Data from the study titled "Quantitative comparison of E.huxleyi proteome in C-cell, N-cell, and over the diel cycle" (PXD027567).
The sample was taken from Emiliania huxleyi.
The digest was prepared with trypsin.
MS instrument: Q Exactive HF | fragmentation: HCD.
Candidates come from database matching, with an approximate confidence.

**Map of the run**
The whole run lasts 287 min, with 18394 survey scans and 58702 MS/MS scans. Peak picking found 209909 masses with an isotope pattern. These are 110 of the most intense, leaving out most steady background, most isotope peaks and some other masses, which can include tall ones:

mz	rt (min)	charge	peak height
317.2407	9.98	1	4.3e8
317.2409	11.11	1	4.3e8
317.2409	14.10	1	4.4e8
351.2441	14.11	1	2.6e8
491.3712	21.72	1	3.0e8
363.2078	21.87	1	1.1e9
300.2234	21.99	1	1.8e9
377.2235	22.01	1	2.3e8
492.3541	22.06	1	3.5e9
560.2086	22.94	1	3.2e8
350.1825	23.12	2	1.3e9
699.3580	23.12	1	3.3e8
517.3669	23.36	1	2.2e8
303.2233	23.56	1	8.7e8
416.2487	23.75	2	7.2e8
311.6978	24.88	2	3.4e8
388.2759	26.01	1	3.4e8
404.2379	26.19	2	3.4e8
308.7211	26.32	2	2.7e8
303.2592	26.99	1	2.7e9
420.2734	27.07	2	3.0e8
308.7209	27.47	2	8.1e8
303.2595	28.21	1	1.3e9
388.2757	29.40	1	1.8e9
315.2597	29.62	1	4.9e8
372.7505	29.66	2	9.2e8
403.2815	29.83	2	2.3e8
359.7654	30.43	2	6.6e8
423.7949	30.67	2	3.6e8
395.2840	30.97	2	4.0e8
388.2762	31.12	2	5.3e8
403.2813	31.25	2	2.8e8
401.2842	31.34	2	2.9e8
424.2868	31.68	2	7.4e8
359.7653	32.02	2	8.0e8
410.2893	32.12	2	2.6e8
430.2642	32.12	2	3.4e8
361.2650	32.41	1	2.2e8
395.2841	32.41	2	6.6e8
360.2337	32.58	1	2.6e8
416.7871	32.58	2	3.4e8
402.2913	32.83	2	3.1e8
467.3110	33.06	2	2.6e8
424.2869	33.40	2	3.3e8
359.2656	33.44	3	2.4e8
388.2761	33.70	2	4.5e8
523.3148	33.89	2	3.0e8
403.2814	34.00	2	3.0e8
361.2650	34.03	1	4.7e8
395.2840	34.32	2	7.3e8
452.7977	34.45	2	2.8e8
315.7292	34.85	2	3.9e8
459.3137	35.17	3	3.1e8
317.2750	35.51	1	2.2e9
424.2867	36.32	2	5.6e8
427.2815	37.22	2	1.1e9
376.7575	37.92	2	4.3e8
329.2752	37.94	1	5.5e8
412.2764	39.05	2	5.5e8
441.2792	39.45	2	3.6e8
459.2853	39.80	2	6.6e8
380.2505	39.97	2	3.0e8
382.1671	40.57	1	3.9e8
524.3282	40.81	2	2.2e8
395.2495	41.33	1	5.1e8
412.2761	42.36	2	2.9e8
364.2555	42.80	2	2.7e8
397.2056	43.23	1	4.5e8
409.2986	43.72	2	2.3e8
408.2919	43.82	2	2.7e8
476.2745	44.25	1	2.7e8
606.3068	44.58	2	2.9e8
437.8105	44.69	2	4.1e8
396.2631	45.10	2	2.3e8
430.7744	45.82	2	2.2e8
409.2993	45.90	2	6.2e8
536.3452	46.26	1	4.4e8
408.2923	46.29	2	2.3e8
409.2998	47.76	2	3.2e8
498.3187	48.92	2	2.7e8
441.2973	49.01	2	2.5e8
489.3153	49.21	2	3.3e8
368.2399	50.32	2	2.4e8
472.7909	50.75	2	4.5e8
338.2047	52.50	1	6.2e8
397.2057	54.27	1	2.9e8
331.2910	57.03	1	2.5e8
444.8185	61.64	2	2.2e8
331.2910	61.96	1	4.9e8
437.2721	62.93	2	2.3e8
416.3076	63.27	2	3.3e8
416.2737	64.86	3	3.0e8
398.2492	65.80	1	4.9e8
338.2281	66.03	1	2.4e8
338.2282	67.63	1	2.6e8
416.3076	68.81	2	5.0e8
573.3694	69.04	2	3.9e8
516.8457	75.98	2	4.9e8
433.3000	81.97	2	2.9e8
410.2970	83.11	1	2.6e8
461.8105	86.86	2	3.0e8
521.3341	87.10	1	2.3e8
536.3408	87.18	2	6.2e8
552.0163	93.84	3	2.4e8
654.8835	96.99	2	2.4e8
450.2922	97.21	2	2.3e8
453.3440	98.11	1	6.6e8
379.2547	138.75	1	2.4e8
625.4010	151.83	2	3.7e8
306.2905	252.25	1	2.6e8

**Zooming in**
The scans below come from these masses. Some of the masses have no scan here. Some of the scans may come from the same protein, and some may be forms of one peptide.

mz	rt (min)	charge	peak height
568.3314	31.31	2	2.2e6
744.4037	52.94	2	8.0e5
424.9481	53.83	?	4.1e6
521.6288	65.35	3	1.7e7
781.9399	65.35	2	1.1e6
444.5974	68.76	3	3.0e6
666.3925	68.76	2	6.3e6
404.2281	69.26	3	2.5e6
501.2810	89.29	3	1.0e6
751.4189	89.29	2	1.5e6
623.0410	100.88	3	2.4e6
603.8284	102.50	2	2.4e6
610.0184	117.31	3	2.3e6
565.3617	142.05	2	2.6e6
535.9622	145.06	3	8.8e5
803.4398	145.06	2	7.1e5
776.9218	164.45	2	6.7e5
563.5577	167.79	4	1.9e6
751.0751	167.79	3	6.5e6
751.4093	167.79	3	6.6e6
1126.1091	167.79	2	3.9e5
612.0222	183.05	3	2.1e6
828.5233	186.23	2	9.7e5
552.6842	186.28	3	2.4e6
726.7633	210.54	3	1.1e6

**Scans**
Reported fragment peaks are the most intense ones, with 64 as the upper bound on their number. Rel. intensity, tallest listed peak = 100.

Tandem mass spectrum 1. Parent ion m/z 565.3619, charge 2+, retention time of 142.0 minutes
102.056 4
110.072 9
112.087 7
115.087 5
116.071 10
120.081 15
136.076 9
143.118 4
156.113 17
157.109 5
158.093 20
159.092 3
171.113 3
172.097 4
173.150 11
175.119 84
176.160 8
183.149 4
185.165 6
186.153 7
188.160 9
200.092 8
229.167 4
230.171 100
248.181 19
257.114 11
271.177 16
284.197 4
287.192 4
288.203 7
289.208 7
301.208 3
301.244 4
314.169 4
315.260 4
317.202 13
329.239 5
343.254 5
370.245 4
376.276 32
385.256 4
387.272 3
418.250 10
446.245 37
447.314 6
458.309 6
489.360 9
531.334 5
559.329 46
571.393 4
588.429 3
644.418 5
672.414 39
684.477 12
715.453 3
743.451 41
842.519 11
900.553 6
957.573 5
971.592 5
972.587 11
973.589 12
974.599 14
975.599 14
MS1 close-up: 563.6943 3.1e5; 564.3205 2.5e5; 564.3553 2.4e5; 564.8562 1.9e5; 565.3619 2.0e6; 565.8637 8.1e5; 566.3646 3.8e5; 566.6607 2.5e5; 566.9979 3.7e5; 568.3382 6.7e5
Rank 1: (tmt)-SEIIAVLR
Probability: 95%
From: phosphoribosylaminoimidazolesuccinocarboxamide synthase (EMIHUDRAFT_423817, R1EYS6)
Fragment assignments: 102.056 [immonium E], 112.087 [immonium R-NH3], 143.118 [int. AV-CO], 157.109 [y1-H2O], 158.093 [y1-NH3], 171.113 [int. AV], 175.119 [y1], 230.171 [tag ion], 271.177 [y2-NH3], 284.197 [int. IAV], 288.203 [y2], 289.208 [a1], 317.202 [b1], 370.245 [y3-NH3], 387.272 [y3], 418.250 [a2], 446.245 [b2], 458.309 [y4], 531.334 [a3], 559.329 [b3], 571.393 [y5], 644.418 [a4], 672.414 [b4], 684.477 [y6], 715.453 [a5], 743.451 [b5], 842.519 [b6]

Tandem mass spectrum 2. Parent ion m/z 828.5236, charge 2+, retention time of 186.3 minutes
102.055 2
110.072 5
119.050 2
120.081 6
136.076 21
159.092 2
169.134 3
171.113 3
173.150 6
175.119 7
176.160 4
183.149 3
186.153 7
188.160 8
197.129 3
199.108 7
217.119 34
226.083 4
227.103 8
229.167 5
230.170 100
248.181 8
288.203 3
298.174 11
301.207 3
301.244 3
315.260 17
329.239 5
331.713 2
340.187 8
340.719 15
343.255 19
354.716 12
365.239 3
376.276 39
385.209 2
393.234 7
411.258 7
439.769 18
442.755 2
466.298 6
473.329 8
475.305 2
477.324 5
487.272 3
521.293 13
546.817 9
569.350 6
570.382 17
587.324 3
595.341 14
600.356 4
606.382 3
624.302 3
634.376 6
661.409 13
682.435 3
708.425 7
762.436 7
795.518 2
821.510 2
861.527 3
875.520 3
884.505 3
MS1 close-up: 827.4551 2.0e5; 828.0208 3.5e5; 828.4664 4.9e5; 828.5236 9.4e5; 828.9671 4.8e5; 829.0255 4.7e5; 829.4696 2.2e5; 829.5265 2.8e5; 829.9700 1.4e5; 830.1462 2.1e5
Rank 1: (tmt)-LPELLVTPSTK(tmt)
Probability: 99%
From: phosphoribosylaminoimidazolesuccinocarboxamide synthase (EMIHUDRAFT_423817, R1EYS6)
Fragment assignments: 102.055 [immonium E], 230.170 [tag ion], 315.260 [a1], 343.255 [b1], 376.276 [y1], 477.324 [y2], 569.350 [b3], 600.356 [y9-NH3(2+)], 661.409 [y4], 682.435 [b4], 795.518 [b5], 861.527 [y6]

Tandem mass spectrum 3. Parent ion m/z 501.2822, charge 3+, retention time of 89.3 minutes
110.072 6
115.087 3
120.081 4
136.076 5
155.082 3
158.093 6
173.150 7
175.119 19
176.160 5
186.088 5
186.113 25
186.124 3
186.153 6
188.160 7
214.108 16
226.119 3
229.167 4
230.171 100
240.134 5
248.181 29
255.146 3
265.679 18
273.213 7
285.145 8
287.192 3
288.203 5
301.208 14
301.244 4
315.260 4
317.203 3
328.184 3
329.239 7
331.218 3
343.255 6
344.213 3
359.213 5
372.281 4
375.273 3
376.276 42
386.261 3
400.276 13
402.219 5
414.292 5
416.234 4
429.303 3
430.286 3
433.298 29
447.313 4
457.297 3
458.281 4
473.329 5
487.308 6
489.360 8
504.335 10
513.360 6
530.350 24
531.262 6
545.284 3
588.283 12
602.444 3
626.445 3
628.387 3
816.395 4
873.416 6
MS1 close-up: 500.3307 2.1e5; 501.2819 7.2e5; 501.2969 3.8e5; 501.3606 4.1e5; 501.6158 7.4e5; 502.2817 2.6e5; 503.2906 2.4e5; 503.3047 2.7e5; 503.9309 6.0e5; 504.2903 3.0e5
Rank 1: (tmt)-GEDGLDGVPGK(tmt)
Probability: 99%
From: phosphoribosylaminoimidazolesuccinocarboxamide synthase (EMIHUDRAFT_423817, R1EYS6)
Fragment assignments: 230.171 [tag ion], 265.679 [y3(2+)], 287.192 [b1], 376.276 [y1], 416.234 [b2], 433.298 [y2], 530.350 [y3], 531.262 [b3], 588.283 [b4], 816.395 [b6], 873.416 [b7]

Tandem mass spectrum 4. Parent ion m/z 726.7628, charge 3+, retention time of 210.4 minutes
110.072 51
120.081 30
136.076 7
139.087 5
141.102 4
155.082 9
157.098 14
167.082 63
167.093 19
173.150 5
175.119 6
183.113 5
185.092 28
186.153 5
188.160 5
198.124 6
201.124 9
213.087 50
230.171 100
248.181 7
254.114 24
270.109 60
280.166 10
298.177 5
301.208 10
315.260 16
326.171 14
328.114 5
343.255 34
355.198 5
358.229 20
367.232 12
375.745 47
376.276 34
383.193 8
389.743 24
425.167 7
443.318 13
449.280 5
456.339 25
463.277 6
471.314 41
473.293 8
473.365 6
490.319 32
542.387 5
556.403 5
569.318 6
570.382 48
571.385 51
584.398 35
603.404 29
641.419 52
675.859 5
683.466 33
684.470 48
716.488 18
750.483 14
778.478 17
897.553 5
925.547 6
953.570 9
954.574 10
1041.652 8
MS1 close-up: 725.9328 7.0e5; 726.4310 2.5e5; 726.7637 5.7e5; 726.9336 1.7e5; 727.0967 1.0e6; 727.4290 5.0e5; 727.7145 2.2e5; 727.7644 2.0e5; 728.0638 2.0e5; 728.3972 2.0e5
Rank 1: (tmt)-LLQGHFPDPDILLNK(tmt)
Probability: 99%
From: phosphoribosylaminoimidazolesuccinocarboxamide synthase (EMIHUDRAFT_423817, R1EYS6)
Fragment assignments: 110.072 [immonium H], 120.081 [immonium F], 230.171 [tag ion], 315.260 [a1], 326.171 [int. PDI], 328.114 [int. DPD], 343.255 [b1], 376.276 [y1], 389.743 [b5(2+)], 425.167 [int. PDPD], 456.339 [b2], 463.277 [b6(2+)], 473.293 [y2-NH3], 490.319 [y2], 556.403 [a3], 569.318 [b8(2+)], 584.398 [b3], 603.404 [y3], 641.419 [b4], 716.488 [y4], 750.483 [a5], 778.478 [b5], 897.553 [a6], 925.547 [b6], 1041.652 [y7]

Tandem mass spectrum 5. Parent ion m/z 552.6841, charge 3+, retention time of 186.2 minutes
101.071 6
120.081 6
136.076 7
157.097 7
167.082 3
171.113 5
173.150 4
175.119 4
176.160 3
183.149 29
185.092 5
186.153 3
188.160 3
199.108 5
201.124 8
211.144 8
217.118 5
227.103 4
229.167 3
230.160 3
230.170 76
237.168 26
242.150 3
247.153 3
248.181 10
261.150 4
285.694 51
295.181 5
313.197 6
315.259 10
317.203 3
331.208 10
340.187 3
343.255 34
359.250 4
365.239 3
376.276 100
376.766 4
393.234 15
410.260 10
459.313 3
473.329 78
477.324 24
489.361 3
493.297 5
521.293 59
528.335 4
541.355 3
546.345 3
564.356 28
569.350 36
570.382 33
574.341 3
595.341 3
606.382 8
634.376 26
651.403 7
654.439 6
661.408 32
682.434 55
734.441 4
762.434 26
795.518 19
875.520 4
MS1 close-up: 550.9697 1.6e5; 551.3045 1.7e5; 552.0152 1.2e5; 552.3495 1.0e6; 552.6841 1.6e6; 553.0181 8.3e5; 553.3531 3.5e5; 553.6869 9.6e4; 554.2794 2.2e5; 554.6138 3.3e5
Same neutral mass as scan 2, at another charge and at about the same time. The peaks in common include scan 2's b1, b3, b4, b5, y1, y2 and y4.
Rank 1: (tmt)-LPELLVTPSTK(tmt)
Probability: 99%
From: phosphoribosylaminoimidazolesuccinocarboxamide synthase (EMIHUDRAFT_423817, R1EYS6)
Fragment assignments: 230.160 [y2-H2O(2+)], 230.170 [tag ion], 315.259 [a1], 331.208 [y4(2+)], 340.187 [int. PEL], 343.255 [b1], 359.250 [y1-NH3], 376.276 [y1], 459.313 [y2-H2O], 477.324 [y2], 541.355 [a3], 546.345 [y3-H2O], 564.356 [y3], 569.350 [b3], 654.439 [a4], 661.408 [y4], 682.434 [b4], 795.518 [b5]
Further peaks fit a co-eluting peptide: (tmt)-YQIQIPLPPK(tmt) [z=3] - 473.329 [y2], 521.293 [b2], 570.382 [y3], 634.376 [b3], 762.434 [b4], 875.520 [b5]

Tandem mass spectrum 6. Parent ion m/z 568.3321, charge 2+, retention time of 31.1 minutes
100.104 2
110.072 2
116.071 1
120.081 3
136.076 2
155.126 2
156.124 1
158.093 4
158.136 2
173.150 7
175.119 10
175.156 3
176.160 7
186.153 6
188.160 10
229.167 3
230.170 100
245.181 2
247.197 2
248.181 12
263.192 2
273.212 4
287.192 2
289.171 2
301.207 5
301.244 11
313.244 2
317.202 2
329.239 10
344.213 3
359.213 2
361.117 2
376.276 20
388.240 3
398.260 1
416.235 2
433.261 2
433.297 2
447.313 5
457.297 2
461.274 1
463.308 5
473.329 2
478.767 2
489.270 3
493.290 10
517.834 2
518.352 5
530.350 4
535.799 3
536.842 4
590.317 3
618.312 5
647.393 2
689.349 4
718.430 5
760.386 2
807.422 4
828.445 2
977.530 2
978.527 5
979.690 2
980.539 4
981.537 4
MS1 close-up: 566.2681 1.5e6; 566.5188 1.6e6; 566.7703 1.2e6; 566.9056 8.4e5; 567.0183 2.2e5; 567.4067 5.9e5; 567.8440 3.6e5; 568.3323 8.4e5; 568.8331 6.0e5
Rank 1: (tmt)-GMAEAAK(tmt)
Probability: 99%
From: RING-type domain-containing protein (EHUX00137_LOCUS15113, A0A7S3WA49)
Fragment assignments: 230.170 [tag ion], 287.192 [b1], 376.276 [y1], 416.235 [y6-H2O(2+)], 447.313 [y2], 461.274 [a3], 489.270 [b3], 518.352 [y3], 590.317 [a4], 618.312 [b4], 647.393 [y4], 689.349 [b5], 718.430 [y5], 760.386 [b6]

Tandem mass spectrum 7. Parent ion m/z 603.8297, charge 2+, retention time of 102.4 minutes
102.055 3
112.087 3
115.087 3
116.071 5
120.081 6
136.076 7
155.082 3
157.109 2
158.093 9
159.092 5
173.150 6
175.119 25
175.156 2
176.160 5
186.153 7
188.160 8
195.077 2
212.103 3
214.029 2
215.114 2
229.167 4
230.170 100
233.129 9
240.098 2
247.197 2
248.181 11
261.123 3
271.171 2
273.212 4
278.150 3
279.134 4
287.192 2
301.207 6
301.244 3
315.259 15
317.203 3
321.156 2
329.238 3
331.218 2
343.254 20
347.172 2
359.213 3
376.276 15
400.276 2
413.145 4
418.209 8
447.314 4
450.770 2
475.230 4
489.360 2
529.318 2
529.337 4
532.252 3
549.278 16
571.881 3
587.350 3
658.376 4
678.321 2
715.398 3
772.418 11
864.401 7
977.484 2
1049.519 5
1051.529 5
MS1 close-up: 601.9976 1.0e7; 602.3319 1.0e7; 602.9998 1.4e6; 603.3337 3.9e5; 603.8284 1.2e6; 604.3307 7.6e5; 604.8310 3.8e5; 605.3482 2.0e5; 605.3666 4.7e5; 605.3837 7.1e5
Rank 1: (tmt)-IWEGGPYR
Probability: 99%
From: phosphoribosylaminoimidazolesuccinocarboxamide synthase (EMIHUDRAFT_423817, R1EYS6)
Fragment assignments: 102.055 [immonium E], 112.087 [immonium R-NH3], 136.076 [immonium Y], 157.109 [y1-H2O], 158.093 [y1-NH3], 159.092 [immonium W], 175.119 [y1], 212.103 [int. GGP], 230.170 [tag ion], 315.259 [a1], 321.156 [y2-NH3], 343.254 [b1], 418.209 [y3-NH3], 475.230 [y4-NH3], 529.337 [b2], 532.252 [y5-NH3], 549.278 [y5], 658.376 [b3], 678.321 [y6], 715.398 [b4], 772.418 [b5], 864.401 [y7]

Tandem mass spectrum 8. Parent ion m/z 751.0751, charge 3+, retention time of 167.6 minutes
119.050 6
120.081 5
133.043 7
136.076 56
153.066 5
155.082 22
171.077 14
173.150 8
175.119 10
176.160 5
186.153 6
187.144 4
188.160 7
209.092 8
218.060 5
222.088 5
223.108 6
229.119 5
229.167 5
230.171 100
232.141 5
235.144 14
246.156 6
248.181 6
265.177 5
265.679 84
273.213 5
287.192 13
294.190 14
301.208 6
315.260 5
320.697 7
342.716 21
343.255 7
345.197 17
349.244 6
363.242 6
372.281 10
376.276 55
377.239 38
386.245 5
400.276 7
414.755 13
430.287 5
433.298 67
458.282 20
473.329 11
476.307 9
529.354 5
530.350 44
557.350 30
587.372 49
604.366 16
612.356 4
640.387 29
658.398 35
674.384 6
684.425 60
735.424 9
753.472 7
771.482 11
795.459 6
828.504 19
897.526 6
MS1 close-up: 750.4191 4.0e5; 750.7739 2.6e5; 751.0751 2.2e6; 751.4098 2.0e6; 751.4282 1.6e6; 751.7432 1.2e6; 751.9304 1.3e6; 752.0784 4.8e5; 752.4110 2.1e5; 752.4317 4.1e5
Rank 1: (tmt)-DLVTLGC(cam)TSYVEPGPGK(tmt)
Probability: 99%
From: Malonyl-CoA:ACP transacylase [] (EMIHUDRAFT_62772, R1FGL6)
Fragment assignments: 133.043 [immonium C(cam)], 136.076 [immonium Y], 155.082 [int. PG], 218.060 [int. GC(cam)], 229.119 [int. VE], 230.171 [tag ion], 265.679 [y3(2+)], 294.190 [y4(2+)], 342.716 [y5(2+)], 345.197 [b1], 376.276 [y1], 430.287 [a2], 433.298 [y2], 458.282 [b2], 529.354 [a3], 530.350 [y3], 557.350 [b3], 587.372 [y4], 640.387 [b4-H2O], 658.398 [b4], 684.425 [y5], 753.472 [b5-H2O], 771.482 [b5], 795.459 [y6-H2O], 828.504 [b6]

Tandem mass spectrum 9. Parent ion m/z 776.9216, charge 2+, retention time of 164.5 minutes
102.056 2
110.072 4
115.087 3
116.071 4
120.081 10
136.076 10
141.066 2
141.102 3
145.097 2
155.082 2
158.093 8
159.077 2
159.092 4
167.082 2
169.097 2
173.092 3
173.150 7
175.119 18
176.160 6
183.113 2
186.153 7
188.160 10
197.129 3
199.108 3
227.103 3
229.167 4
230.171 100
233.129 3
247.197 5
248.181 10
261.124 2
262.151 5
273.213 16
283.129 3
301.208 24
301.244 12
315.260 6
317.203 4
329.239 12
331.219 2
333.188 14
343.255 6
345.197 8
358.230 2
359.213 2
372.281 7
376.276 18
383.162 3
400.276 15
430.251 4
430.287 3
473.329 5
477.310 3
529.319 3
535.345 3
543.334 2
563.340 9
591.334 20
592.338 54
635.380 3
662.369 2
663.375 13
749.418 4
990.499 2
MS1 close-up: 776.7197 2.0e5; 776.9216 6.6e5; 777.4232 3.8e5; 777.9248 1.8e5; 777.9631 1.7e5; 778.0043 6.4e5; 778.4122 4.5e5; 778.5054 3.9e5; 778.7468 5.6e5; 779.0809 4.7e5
Rank 1: (tmt)-AVYWLTAADSAR
Probability: 75%
From: phosphoribosylaminoimidazolesuccinocarboxamide synthase (EMIHUDRAFT_423817, R1EYS6), if the peptide is right
Fragment assignments: 136.076 [immonium Y], 158.093 [y1-NH3], 159.092 [immonium W], 175.119 [y1], 230.171 [tag ion], 273.213 [a1], 301.208 [b1], 333.188 [y3], 372.281 [a2], 400.276 [b2], 535.345 [a3], 563.340 [b3], 749.418 [b4], 990.499 [y9]

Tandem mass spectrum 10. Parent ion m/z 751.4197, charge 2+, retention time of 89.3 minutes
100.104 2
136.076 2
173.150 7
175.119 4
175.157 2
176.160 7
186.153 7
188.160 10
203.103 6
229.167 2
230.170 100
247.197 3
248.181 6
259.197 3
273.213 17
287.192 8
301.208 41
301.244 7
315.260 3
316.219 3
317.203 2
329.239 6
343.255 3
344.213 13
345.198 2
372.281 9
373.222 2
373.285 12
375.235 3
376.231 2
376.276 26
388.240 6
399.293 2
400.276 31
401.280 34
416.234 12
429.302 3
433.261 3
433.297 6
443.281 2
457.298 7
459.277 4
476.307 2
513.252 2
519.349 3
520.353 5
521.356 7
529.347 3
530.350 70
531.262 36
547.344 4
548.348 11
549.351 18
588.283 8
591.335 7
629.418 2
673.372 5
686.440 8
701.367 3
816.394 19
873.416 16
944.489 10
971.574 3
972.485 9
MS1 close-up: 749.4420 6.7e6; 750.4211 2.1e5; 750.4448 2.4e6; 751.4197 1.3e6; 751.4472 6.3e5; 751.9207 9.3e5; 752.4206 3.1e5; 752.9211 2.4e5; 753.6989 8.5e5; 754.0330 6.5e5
Same neutral mass as scan 3, in a different charge state and at about the same time. Shared peaks include that scan's b2, b3, b4, b6, b7, y1, y2 and y3.
Rank 1: (tmt)-GEDGLDGVPGK(tmt)
Probability: 99%
From: phosphoribosylaminoimidazolesuccinocarboxamide synthase (EMIHUDRAFT_423817, R1EYS6)
Fragment assignments: 230.170 [tag ion], 259.197 [a1], 287.192 [b1], 376.276 [y1], 388.240 [a2], 416.234 [b2], 433.297 [y2], 513.252 [b3-H2O], 530.350 [y3], 531.262 [b3], 588.283 [b4], 629.418 [y4], 673.372 [a5], 686.440 [y5], 701.367 [b5], 816.394 [b6], 873.416 [b7], 944.489 [a8], 971.574 [y8], 972.485 [b8]

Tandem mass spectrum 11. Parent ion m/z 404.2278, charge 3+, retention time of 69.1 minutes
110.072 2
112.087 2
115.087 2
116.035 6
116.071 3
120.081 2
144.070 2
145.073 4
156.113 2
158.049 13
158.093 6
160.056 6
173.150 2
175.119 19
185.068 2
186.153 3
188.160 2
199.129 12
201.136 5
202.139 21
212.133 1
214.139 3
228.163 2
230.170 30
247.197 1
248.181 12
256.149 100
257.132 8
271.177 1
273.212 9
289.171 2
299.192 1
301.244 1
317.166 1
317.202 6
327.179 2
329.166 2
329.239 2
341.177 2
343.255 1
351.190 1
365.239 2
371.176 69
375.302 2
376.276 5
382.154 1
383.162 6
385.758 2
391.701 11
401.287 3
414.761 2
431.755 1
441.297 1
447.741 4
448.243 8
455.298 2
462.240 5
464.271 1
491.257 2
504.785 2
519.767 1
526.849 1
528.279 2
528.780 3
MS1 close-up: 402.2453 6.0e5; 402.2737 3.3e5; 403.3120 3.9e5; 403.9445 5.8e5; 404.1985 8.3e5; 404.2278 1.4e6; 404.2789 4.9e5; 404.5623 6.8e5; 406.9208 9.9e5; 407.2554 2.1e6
Rank 1: no reliable match

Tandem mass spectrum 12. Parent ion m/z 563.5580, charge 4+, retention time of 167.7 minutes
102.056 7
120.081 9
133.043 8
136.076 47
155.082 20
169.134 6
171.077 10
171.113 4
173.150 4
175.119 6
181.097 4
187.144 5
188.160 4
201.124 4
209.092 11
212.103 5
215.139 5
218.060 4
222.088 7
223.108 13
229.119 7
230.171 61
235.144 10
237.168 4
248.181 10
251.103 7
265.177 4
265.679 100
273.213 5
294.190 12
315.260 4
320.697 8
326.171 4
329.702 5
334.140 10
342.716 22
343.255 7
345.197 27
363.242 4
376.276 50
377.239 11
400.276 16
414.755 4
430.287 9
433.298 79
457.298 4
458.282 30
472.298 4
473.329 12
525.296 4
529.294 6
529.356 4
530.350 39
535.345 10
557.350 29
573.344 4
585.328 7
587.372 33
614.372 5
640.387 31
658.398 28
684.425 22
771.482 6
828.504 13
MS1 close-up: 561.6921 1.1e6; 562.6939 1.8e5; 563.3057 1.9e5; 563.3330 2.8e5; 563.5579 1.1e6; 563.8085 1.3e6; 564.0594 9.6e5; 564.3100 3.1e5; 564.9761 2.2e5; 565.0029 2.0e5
Same neutral mass as scan 8, in a different charge state and at about the same time. The peaks in common include scan 8's y1, y2, y3, y3(2+), y4, y4(2+), y5 and y5(2+).
Rank 1: (tmt)-DLVTLGC(cam)TSYVEPGPGK(tmt)
Probability: 99%
From: Malonyl-CoA:ACP transacylase [] (EMIHUDRAFT_62772, R1FGL6)
Fragment assignments: 102.056 [immonium E], 133.043 [immonium C(cam)], 136.076 [immonium Y], 155.082 [int. PG], 171.113 [int. LG], 187.144 [int. TL-CO], 201.124 [int. VT], 212.103 [int. GPG], 215.139 [int. TL], 218.060 [int. GC(cam)], 223.108 [int. SY-CO], 229.119 [int. VE], 230.171 [tag ion], 251.103 [int. SY], 265.679 [y3(2+)], 294.190 [y4(2+)], 326.171 [int. VEP], 342.716 [y5(2+)], 345.197 [b1], 376.276 [y1], 430.287 [a2], 433.298 [y2], 458.282 [b2], 529.294 [y8-H2O(2+)], 529.356 [a3], 530.350 [y3], 557.350 [b3], 587.372 [y4], 640.387 [b4-H2O], 658.398 [b4], 684.425 [y5], 771.482 [b5], 828.504 [b6]

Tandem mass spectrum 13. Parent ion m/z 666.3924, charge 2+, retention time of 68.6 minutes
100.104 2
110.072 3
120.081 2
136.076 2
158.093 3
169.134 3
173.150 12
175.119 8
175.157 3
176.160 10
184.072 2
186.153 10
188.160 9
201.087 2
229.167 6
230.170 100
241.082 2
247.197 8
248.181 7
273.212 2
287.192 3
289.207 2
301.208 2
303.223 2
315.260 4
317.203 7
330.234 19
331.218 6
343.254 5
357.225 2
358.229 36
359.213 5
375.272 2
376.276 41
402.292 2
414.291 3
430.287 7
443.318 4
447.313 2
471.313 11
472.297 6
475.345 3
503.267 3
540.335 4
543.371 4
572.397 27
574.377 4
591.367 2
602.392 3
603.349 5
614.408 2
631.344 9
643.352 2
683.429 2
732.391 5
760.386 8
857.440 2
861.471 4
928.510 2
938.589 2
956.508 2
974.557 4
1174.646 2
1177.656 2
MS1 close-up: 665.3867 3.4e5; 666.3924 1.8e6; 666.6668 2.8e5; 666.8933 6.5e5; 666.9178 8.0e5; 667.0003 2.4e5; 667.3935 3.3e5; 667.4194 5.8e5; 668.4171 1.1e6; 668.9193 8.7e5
Rank 1: (tmt)-QLC(cam)EPVK(tmt)
Probability: 99%
From: Malonyl-CoA:ACP transacylase [] (EMIHUDRAFT_62772, R1FGL6)
Fragment assignments: 230.170 [tag ion], 330.234 [a1], 358.229 [b1], 376.276 [y1], 443.318 [a2], 471.313 [b2], 475.345 [y2], 572.397 [y3], 603.349 [a3], 631.344 [b3], 683.429 [y4-H2O], 732.391 [a4], 760.386 [b4], 857.440 [b5], 861.471 [y5], 928.510 [a6], 956.508 [b6], 974.557 [y6]

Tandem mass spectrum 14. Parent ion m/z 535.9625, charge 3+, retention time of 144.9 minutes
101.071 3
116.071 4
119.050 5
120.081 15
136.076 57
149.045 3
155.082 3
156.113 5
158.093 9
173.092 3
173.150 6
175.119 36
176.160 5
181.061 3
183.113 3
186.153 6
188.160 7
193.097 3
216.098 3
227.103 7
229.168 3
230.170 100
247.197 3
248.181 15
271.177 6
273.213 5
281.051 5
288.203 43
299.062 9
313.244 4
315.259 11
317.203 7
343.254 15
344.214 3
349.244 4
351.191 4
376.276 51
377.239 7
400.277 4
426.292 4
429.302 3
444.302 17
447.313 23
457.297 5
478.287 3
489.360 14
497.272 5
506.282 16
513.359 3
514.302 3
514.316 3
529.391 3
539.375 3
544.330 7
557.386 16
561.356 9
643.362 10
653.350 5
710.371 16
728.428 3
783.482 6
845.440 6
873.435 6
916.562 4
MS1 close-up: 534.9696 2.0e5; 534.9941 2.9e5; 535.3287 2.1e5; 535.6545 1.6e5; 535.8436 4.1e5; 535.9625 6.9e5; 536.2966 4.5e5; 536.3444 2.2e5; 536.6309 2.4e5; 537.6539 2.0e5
Rank 1: (tmt)-FEFGYATNAK(tmt)
Probability: 99%
From: phosphoribosylaminoimidazolesuccinocarboxamide synthase (EMIHUDRAFT_423817, R1EYS6)
Fragment assignments: 120.081 [immonium F], 136.076 [immonium Y], 230.170 [tag ion], 349.244 [a1], 376.276 [y1], 377.239 [b1], 429.302 [y2-H2O], 447.313 [y2], 478.287 [a2], 506.282 [b2], 544.330 [y3-NH3], 561.356 [y3], 653.350 [b3], 710.371 [b4], 845.440 [a5], 873.435 [b5]

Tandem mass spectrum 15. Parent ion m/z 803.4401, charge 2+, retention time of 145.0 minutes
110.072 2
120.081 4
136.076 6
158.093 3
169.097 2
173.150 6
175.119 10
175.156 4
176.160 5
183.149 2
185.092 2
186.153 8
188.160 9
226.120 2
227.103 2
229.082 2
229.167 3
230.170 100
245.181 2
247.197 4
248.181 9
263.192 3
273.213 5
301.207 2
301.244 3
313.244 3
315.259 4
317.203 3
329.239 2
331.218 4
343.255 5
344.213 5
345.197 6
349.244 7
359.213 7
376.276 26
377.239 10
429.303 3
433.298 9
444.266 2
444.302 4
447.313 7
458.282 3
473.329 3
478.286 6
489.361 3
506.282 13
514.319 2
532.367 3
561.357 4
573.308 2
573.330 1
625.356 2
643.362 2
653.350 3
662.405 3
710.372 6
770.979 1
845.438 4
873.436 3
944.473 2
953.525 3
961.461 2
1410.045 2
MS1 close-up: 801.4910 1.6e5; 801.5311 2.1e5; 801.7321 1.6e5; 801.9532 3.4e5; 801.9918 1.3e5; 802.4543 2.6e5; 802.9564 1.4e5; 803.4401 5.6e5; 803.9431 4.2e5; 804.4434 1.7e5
Same neutral mass as scan 14, in a different charge state and at about the same time. Shared peaks include that scan's b1, b2, b3, b4, b5, y1, y2 and y3.
Rank 1: (tmt)-FEFGYATNAK(tmt)
Probability: 99%
From: phosphoribosylaminoimidazolesuccinocarboxamide synthase (EMIHUDRAFT_423817, R1EYS6)
Fragment assignments: 120.081 [immonium F], 136.076 [immonium Y], 230.170 [tag ion], 349.244 [a1], 376.276 [y1], 377.239 [b1], 429.303 [y2-H2O], 447.313 [y2], 478.286 [a2], 506.282 [b2], 561.357 [y3], 625.356 [a3], 653.350 [b3], 662.405 [y4], 710.372 [b4], 845.438 [a5], 873.436 [b5], 944.473 [b6], 953.525 [y7]

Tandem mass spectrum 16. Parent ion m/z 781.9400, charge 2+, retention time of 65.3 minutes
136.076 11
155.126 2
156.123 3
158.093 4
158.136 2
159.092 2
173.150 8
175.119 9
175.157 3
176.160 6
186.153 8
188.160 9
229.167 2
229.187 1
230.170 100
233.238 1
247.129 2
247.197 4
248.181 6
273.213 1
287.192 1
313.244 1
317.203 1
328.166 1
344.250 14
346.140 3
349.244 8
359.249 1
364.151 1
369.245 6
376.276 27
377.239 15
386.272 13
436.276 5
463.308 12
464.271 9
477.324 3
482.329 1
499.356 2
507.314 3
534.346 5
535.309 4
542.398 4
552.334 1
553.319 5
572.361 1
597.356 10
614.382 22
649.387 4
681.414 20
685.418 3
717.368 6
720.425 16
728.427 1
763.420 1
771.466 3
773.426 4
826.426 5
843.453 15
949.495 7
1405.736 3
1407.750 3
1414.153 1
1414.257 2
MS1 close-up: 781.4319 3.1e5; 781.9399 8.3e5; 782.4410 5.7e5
Rank 1: (tmt)-RIDNDAWSK(tmt)
Probability: 99%
From: Malonyl-CoA:ACP transacylase [] (EMIHUDRAFT_62772, R1FGL6)
Fragment assignments: 159.092 [immonium W], 230.170 [tag ion], 359.249 [y1-NH3], 376.276 [y1], 386.272 [b1], 463.308 [y2], 482.329 [b2-NH3], 499.356 [b2], 597.356 [b3-NH3], 614.382 [b3], 649.387 [y3], 720.425 [y4], 728.427 [b4], 773.426 [p-NH3(2+)], 826.426 [b5-NH3], 843.453 [b5], 949.495 [y6]

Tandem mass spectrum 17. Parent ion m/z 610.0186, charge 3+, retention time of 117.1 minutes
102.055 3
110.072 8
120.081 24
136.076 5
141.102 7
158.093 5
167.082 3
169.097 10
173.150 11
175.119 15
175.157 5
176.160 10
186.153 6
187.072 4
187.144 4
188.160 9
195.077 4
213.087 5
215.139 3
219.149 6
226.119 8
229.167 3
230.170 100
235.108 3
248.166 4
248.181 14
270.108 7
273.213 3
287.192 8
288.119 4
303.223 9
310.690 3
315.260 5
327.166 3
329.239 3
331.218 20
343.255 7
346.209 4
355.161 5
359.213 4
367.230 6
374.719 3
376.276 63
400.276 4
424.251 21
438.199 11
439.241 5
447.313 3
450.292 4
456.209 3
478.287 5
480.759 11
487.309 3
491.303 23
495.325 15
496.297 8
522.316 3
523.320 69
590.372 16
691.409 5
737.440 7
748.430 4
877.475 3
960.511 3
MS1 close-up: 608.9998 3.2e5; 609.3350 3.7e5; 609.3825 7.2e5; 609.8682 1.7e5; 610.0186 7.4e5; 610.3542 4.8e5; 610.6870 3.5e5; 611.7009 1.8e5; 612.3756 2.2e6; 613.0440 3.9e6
Rank 1: (tmt)-HGVPAGETLFVDK(tmt)
Probability: 99%
From: RRM domain-containing protein (EHUX00137_LOCUS34854, A0A7S3TA75)
Fragment assignments: 102.055 [immonium E], 110.072 [immonium H], 120.081 [immonium F], 141.102 [int. PA-CO], 169.097 [int. PA], 187.072 [int. GE], 187.144 [int. TL-CO], 215.139 [int. TL], 226.119 [int. PAG], 230.170 [tag ion], 270.108 [int. GET-H2O], 288.119 [int. GET], 310.690 [b4(2+)], 346.209 [b5(2+)], 355.161 [int. PAGE], 367.230 [b1], 374.719 [b6(2+)], 376.276 [y1], 424.251 [b2], 439.241 [b7(2+)], 456.209 [int. PAGET], 480.759 [b8-H2O(2+)], 491.303 [y2], 495.325 [a3], 523.320 [b3], 590.372 [y3], 691.409 [b5], 737.440 [y4], 748.430 [b6], 877.475 [b7], 960.511 [b8-H2O]

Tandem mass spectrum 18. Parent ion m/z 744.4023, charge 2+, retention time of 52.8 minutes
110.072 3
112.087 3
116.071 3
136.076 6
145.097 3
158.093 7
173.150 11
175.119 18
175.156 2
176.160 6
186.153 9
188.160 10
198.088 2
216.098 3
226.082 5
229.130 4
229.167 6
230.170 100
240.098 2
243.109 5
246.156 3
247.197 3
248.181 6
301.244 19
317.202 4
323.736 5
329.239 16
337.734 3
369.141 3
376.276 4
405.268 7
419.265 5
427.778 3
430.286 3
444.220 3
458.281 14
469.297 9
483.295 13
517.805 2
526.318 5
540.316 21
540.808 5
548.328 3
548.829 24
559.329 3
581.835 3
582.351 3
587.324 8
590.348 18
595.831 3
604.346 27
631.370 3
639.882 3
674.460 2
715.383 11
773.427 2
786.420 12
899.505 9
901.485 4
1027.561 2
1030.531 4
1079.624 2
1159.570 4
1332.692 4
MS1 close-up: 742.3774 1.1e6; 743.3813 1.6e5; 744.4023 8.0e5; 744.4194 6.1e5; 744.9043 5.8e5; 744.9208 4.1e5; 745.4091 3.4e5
Rank 1: (tmt)-VEEQALQNTAR
Probability: 90%
From: Casein kinase II subunit beta (EHUX00137_LOCUS16225, A0A7S3S934)
Fragment assignments: 112.087 [immonium R-NH3], 158.093 [y1-NH3], 175.119 [y1], 229.130 [y2-NH3], 230.170 [tag ion], 246.156 [y2], 301.244 [a1], 329.239 [b1], 430.286 [a2], 444.220 [y4-NH3], 458.281 [b2], 559.329 [a3], 587.324 [b3], 715.383 [b4], 773.427 [y7], 786.420 [b5], 899.505 [b6], 901.485 [y8], 1027.561 [b7], 1030.531 [y9], 1159.570 [y10]

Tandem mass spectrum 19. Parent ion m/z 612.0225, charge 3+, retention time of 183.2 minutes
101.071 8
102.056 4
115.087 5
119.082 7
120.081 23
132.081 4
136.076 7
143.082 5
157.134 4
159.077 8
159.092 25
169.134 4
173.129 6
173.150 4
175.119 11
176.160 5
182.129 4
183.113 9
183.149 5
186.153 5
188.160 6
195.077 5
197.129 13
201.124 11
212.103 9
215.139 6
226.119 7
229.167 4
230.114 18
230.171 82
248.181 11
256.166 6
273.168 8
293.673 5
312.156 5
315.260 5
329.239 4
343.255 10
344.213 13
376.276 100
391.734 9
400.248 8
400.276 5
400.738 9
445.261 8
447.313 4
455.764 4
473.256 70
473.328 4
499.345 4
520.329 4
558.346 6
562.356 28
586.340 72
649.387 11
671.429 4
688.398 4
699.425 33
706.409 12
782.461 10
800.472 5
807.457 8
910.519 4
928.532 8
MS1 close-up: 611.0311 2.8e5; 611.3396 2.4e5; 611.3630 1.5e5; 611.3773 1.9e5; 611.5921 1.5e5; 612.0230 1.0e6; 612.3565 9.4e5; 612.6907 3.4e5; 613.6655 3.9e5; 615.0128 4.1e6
Rank 1: not identified

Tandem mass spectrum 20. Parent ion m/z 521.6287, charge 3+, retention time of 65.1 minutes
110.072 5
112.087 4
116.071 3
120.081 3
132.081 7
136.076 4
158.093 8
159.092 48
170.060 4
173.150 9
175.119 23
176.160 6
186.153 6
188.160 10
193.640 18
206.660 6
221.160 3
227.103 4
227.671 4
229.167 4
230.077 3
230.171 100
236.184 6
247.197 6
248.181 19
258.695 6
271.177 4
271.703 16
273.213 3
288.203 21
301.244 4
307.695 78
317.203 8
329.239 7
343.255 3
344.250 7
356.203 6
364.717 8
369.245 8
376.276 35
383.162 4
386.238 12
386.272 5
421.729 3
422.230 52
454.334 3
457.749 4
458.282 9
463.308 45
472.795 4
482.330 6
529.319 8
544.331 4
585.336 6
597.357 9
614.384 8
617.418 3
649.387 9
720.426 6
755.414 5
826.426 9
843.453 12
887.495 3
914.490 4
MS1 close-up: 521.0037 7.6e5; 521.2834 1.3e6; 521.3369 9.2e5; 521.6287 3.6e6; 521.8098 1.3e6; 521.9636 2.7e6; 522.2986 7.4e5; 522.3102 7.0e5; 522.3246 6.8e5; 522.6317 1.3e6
The same neutral mass as scan 16, in a different charge state and at about the same time. Shared peaks include scan 16's b1, b3, b5, y1, y2, y3 and y4.
Rank 1: (tmt)-RIDNDAWSK(tmt)
Probability: 99%
From: Malonyl-CoA:ACP transacylase [] (EMIHUDRAFT_62772, R1FGL6)
Fragment assignments: 112.087 [immonium R-NH3], 159.092 [immonium W], 193.640 [b1(2+)], 230.077 [int. DN], 230.171 [tag ion], 307.695 [b3(2+)], 356.203 [b4-NH3(2+)], 364.717 [b4(2+)], 376.276 [y1], 386.272 [b1], 422.230 [b5(2+)], 457.749 [b6(2+)], 463.308 [y2], 482.330 [b2-NH3], 597.357 [b3-NH3], 614.384 [b3], 649.387 [y3], 720.426 [y4], 826.426 [b5-NH3], 843.453 [b5], 914.490 [b6]

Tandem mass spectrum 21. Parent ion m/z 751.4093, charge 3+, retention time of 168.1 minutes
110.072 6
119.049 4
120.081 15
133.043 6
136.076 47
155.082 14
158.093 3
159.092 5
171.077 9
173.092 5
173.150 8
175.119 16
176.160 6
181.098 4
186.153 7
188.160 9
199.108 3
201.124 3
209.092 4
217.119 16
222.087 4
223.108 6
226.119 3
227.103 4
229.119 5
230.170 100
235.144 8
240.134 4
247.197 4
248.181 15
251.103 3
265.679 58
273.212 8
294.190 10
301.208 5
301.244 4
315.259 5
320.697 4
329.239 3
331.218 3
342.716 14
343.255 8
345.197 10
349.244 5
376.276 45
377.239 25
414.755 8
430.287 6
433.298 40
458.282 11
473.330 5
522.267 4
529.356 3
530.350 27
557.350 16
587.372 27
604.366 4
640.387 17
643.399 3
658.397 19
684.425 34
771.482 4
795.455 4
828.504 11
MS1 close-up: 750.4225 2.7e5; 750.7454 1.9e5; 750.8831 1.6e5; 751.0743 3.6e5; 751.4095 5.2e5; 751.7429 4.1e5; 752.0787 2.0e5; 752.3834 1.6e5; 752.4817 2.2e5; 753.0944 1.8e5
Rank 1: (tmt)-DLVTLGC(cam)TSYVEPGPGK(tmt) via the M+1 peak
Probability: 99%
From: Malonyl-CoA:ACP transacylase [] (EMIHUDRAFT_62772, R1FGL6)
Fragment assignments: 133.043 [immonium C(cam)], 136.076 [immonium Y], 155.082 [int. PG], 199.108 [int. EP-CO], 201.124 [int. VT], 209.092 [int. EP-H2O], 223.108 [int. SY-CO], 227.103 [int. EP], 229.119 [int. VE], 230.170 [tag ion], 251.103 [int. SY], 265.679 [y3(2+)], 294.190 [y4(2+)], 342.716 [y5(2+)], 345.197 [b1], 376.276 [y1], 430.287 [a2], 433.298 [y2], 458.282 [b2], 529.356 [a3], 530.350 [y3], 557.350 [b3], 587.372 [y4], 640.387 [b4-H2O], 658.397 [b4], 684.425 [y5], 771.482 [b5], 795.455 [y6-H2O], 828.504 [b6]

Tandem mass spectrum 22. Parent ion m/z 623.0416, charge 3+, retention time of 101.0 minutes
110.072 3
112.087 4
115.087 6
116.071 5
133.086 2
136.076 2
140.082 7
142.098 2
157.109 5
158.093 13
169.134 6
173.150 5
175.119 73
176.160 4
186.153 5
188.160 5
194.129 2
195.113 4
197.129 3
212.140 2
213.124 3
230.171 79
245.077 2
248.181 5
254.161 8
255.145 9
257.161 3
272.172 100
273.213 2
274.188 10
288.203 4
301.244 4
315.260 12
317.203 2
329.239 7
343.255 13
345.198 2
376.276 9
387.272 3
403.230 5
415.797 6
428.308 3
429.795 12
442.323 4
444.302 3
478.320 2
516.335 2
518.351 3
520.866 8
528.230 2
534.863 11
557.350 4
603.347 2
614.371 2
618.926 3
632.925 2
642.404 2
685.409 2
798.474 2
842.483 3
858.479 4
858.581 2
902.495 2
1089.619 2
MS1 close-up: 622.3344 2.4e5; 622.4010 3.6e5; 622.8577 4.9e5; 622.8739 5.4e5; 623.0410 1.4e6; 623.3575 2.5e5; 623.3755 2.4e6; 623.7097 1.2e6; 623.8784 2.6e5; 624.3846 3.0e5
Rank 1: (tmt)-ITGK(tmt)PLPVSEDPR
Probability: 99%
From: phosphoribosylaminoimidazolesuccinocarboxamide synthase (EMIHUDRAFT_423817, R1EYS6)
Fragment assignments: 112.087 [immonium R-NH3], 157.109 [y1-H2O], 158.093 [y1-NH3], 169.134 [int. PV-CO], 175.119 [y1], 197.129 [int. PV], 230.171 [tag ion], 245.077 [int. ED], 254.161 [y2-H2O], 255.145 [y2-NH3], 272.172 [y2], 315.260 [a1], 343.255 [b1], 429.795 [b4(2+)], 444.302 [b2], 478.320 [b5(2+)], 516.335 [int. TGK(tmt)], 528.230 [int. PVSED], 534.863 [b6(2+)], 632.925 [b8(2+)], 798.474 [b11(2+)], 858.581 [b4]
Further peaks fit a co-eluting peptide: (tmt)-IVAESEIVR [z=2] - 274.188 [y2], 387.272 [y3], 442.323 [b2], 603.347 [y5], 642.404 [b4], 858.479 [b6], 902.495 [y8]

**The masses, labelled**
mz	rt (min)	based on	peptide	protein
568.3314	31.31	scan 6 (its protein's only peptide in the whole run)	(tmt)-GMAEAAK(tmt)	RING-type domain-containing protein (A0A7S3WA49) (rests on one peptide)
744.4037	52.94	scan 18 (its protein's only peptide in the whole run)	(tmt)-VEEQALQNTAR	Casein kinase II subunit beta (A0A7S3S934) (rests on one peptide)
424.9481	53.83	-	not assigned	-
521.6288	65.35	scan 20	(tmt)-RIDNDAWSK(tmt)	Malonyl-CoA:ACP transacylase [] (R1FGL6)
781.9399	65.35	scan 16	(tmt)-RIDNDAWSK(tmt)	Malonyl-CoA:ACP transacylase [] (R1FGL6)
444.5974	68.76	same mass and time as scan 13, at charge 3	(tmt)-QLC(cam)EPVK(tmt)	Malonyl-CoA:ACP transacylase [] (R1FGL6)
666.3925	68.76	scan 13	(tmt)-QLC(cam)EPVK(tmt)	Malonyl-CoA:ACP transacylase [] (R1FGL6)
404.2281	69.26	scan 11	not assigned	-
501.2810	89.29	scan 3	(tmt)-GEDGLDGVPGK(tmt)	phosphoribosylaminoimidazolesuccinocarboxamide synthase (R1EYS6)
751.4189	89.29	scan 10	(tmt)-GEDGLDGVPGK(tmt)	phosphoribosylaminoimidazolesuccinocarboxamide synthase (R1EYS6)
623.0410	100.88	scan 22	(tmt)-ITGK(tmt)PLPVSEDPR	phosphoribosylaminoimidazolesuccinocarboxamide synthase (R1EYS6)
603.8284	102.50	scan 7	(tmt)-IWEGGPYR	phosphoribosylaminoimidazolesuccinocarboxamide synthase (R1EYS6)
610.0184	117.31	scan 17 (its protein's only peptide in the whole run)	(tmt)-HGVPAGETLFVDK(tmt)	RRM domain-containing protein (A0A7S3TA75) (rests on one peptide)
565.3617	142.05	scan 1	(tmt)-SEIIAVLR	phosphoribosylaminoimidazolesuccinocarboxamide synthase (R1EYS6)
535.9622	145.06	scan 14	(tmt)-FEFGYATNAK(tmt)	phosphoribosylaminoimidazolesuccinocarboxamide synthase (R1EYS6)
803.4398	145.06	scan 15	(tmt)-FEFGYATNAK(tmt)	phosphoribosylaminoimidazolesuccinocarboxamide synthase (R1EYS6)
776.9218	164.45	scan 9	(tmt)-AVYWLTAADSAR (uncertain)	phosphoribosylaminoimidazolesuccinocarboxamide synthase (R1EYS6), if the peptide is right
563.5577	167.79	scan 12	(tmt)-DLVTLGC(cam)TSYVEPGPGK(tmt)	Malonyl-CoA:ACP transacylase [] (R1FGL6)
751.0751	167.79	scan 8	(tmt)-DLVTLGC(cam)TSYVEPGPGK(tmt)	Malonyl-CoA:ACP transacylase [] (R1FGL6)
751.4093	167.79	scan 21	(tmt)-DLVTLGC(cam)TSYVEPGPGK(tmt) via the M+1 peak	Malonyl-CoA:ACP transacylase [] (R1FGL6)
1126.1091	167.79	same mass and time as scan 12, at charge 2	(tmt)-DLVTLGC(cam)TSYVEPGPGK(tmt)	Malonyl-CoA:ACP transacylase [] (R1FGL6)
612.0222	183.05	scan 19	not assigned	-
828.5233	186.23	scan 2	(tmt)-LPELLVTPSTK(tmt)	phosphoribosylaminoimidazolesuccinocarboxamide synthase (R1EYS6)
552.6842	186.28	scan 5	(tmt)-LPELLVTPSTK(tmt)	phosphoribosylaminoimidazolesuccinocarboxamide synthase (R1EYS6)
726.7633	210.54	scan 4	(tmt)-LLQGHFPDPDILLNK(tmt)	phosphoribosylaminoimidazolesuccinocarboxamide synthase (R1EYS6)

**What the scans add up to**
- Scans 1, 2, 3, 4, 5, 7, 10, 14, 15 and 22: 7 peptides of phosphoribosylaminoimidazolesuccinocarboxamide synthase (EMIHUDRAFT_423817, R1EYS6). These scans cover residues 75-85, 168-178, 245-254, 273-280, 296-310 and 342-362 of its 370 residues. Scan 9 may belong here too.
- Scans 8, 12, 13, 16, 20 and 21: 3 peptides of Malonyl-CoA:ACP transacylase [] (EMIHUDRAFT_62772, R1FGL6). These scans cover residues 317-323, 330-346 and 354-362 of its 368 residues.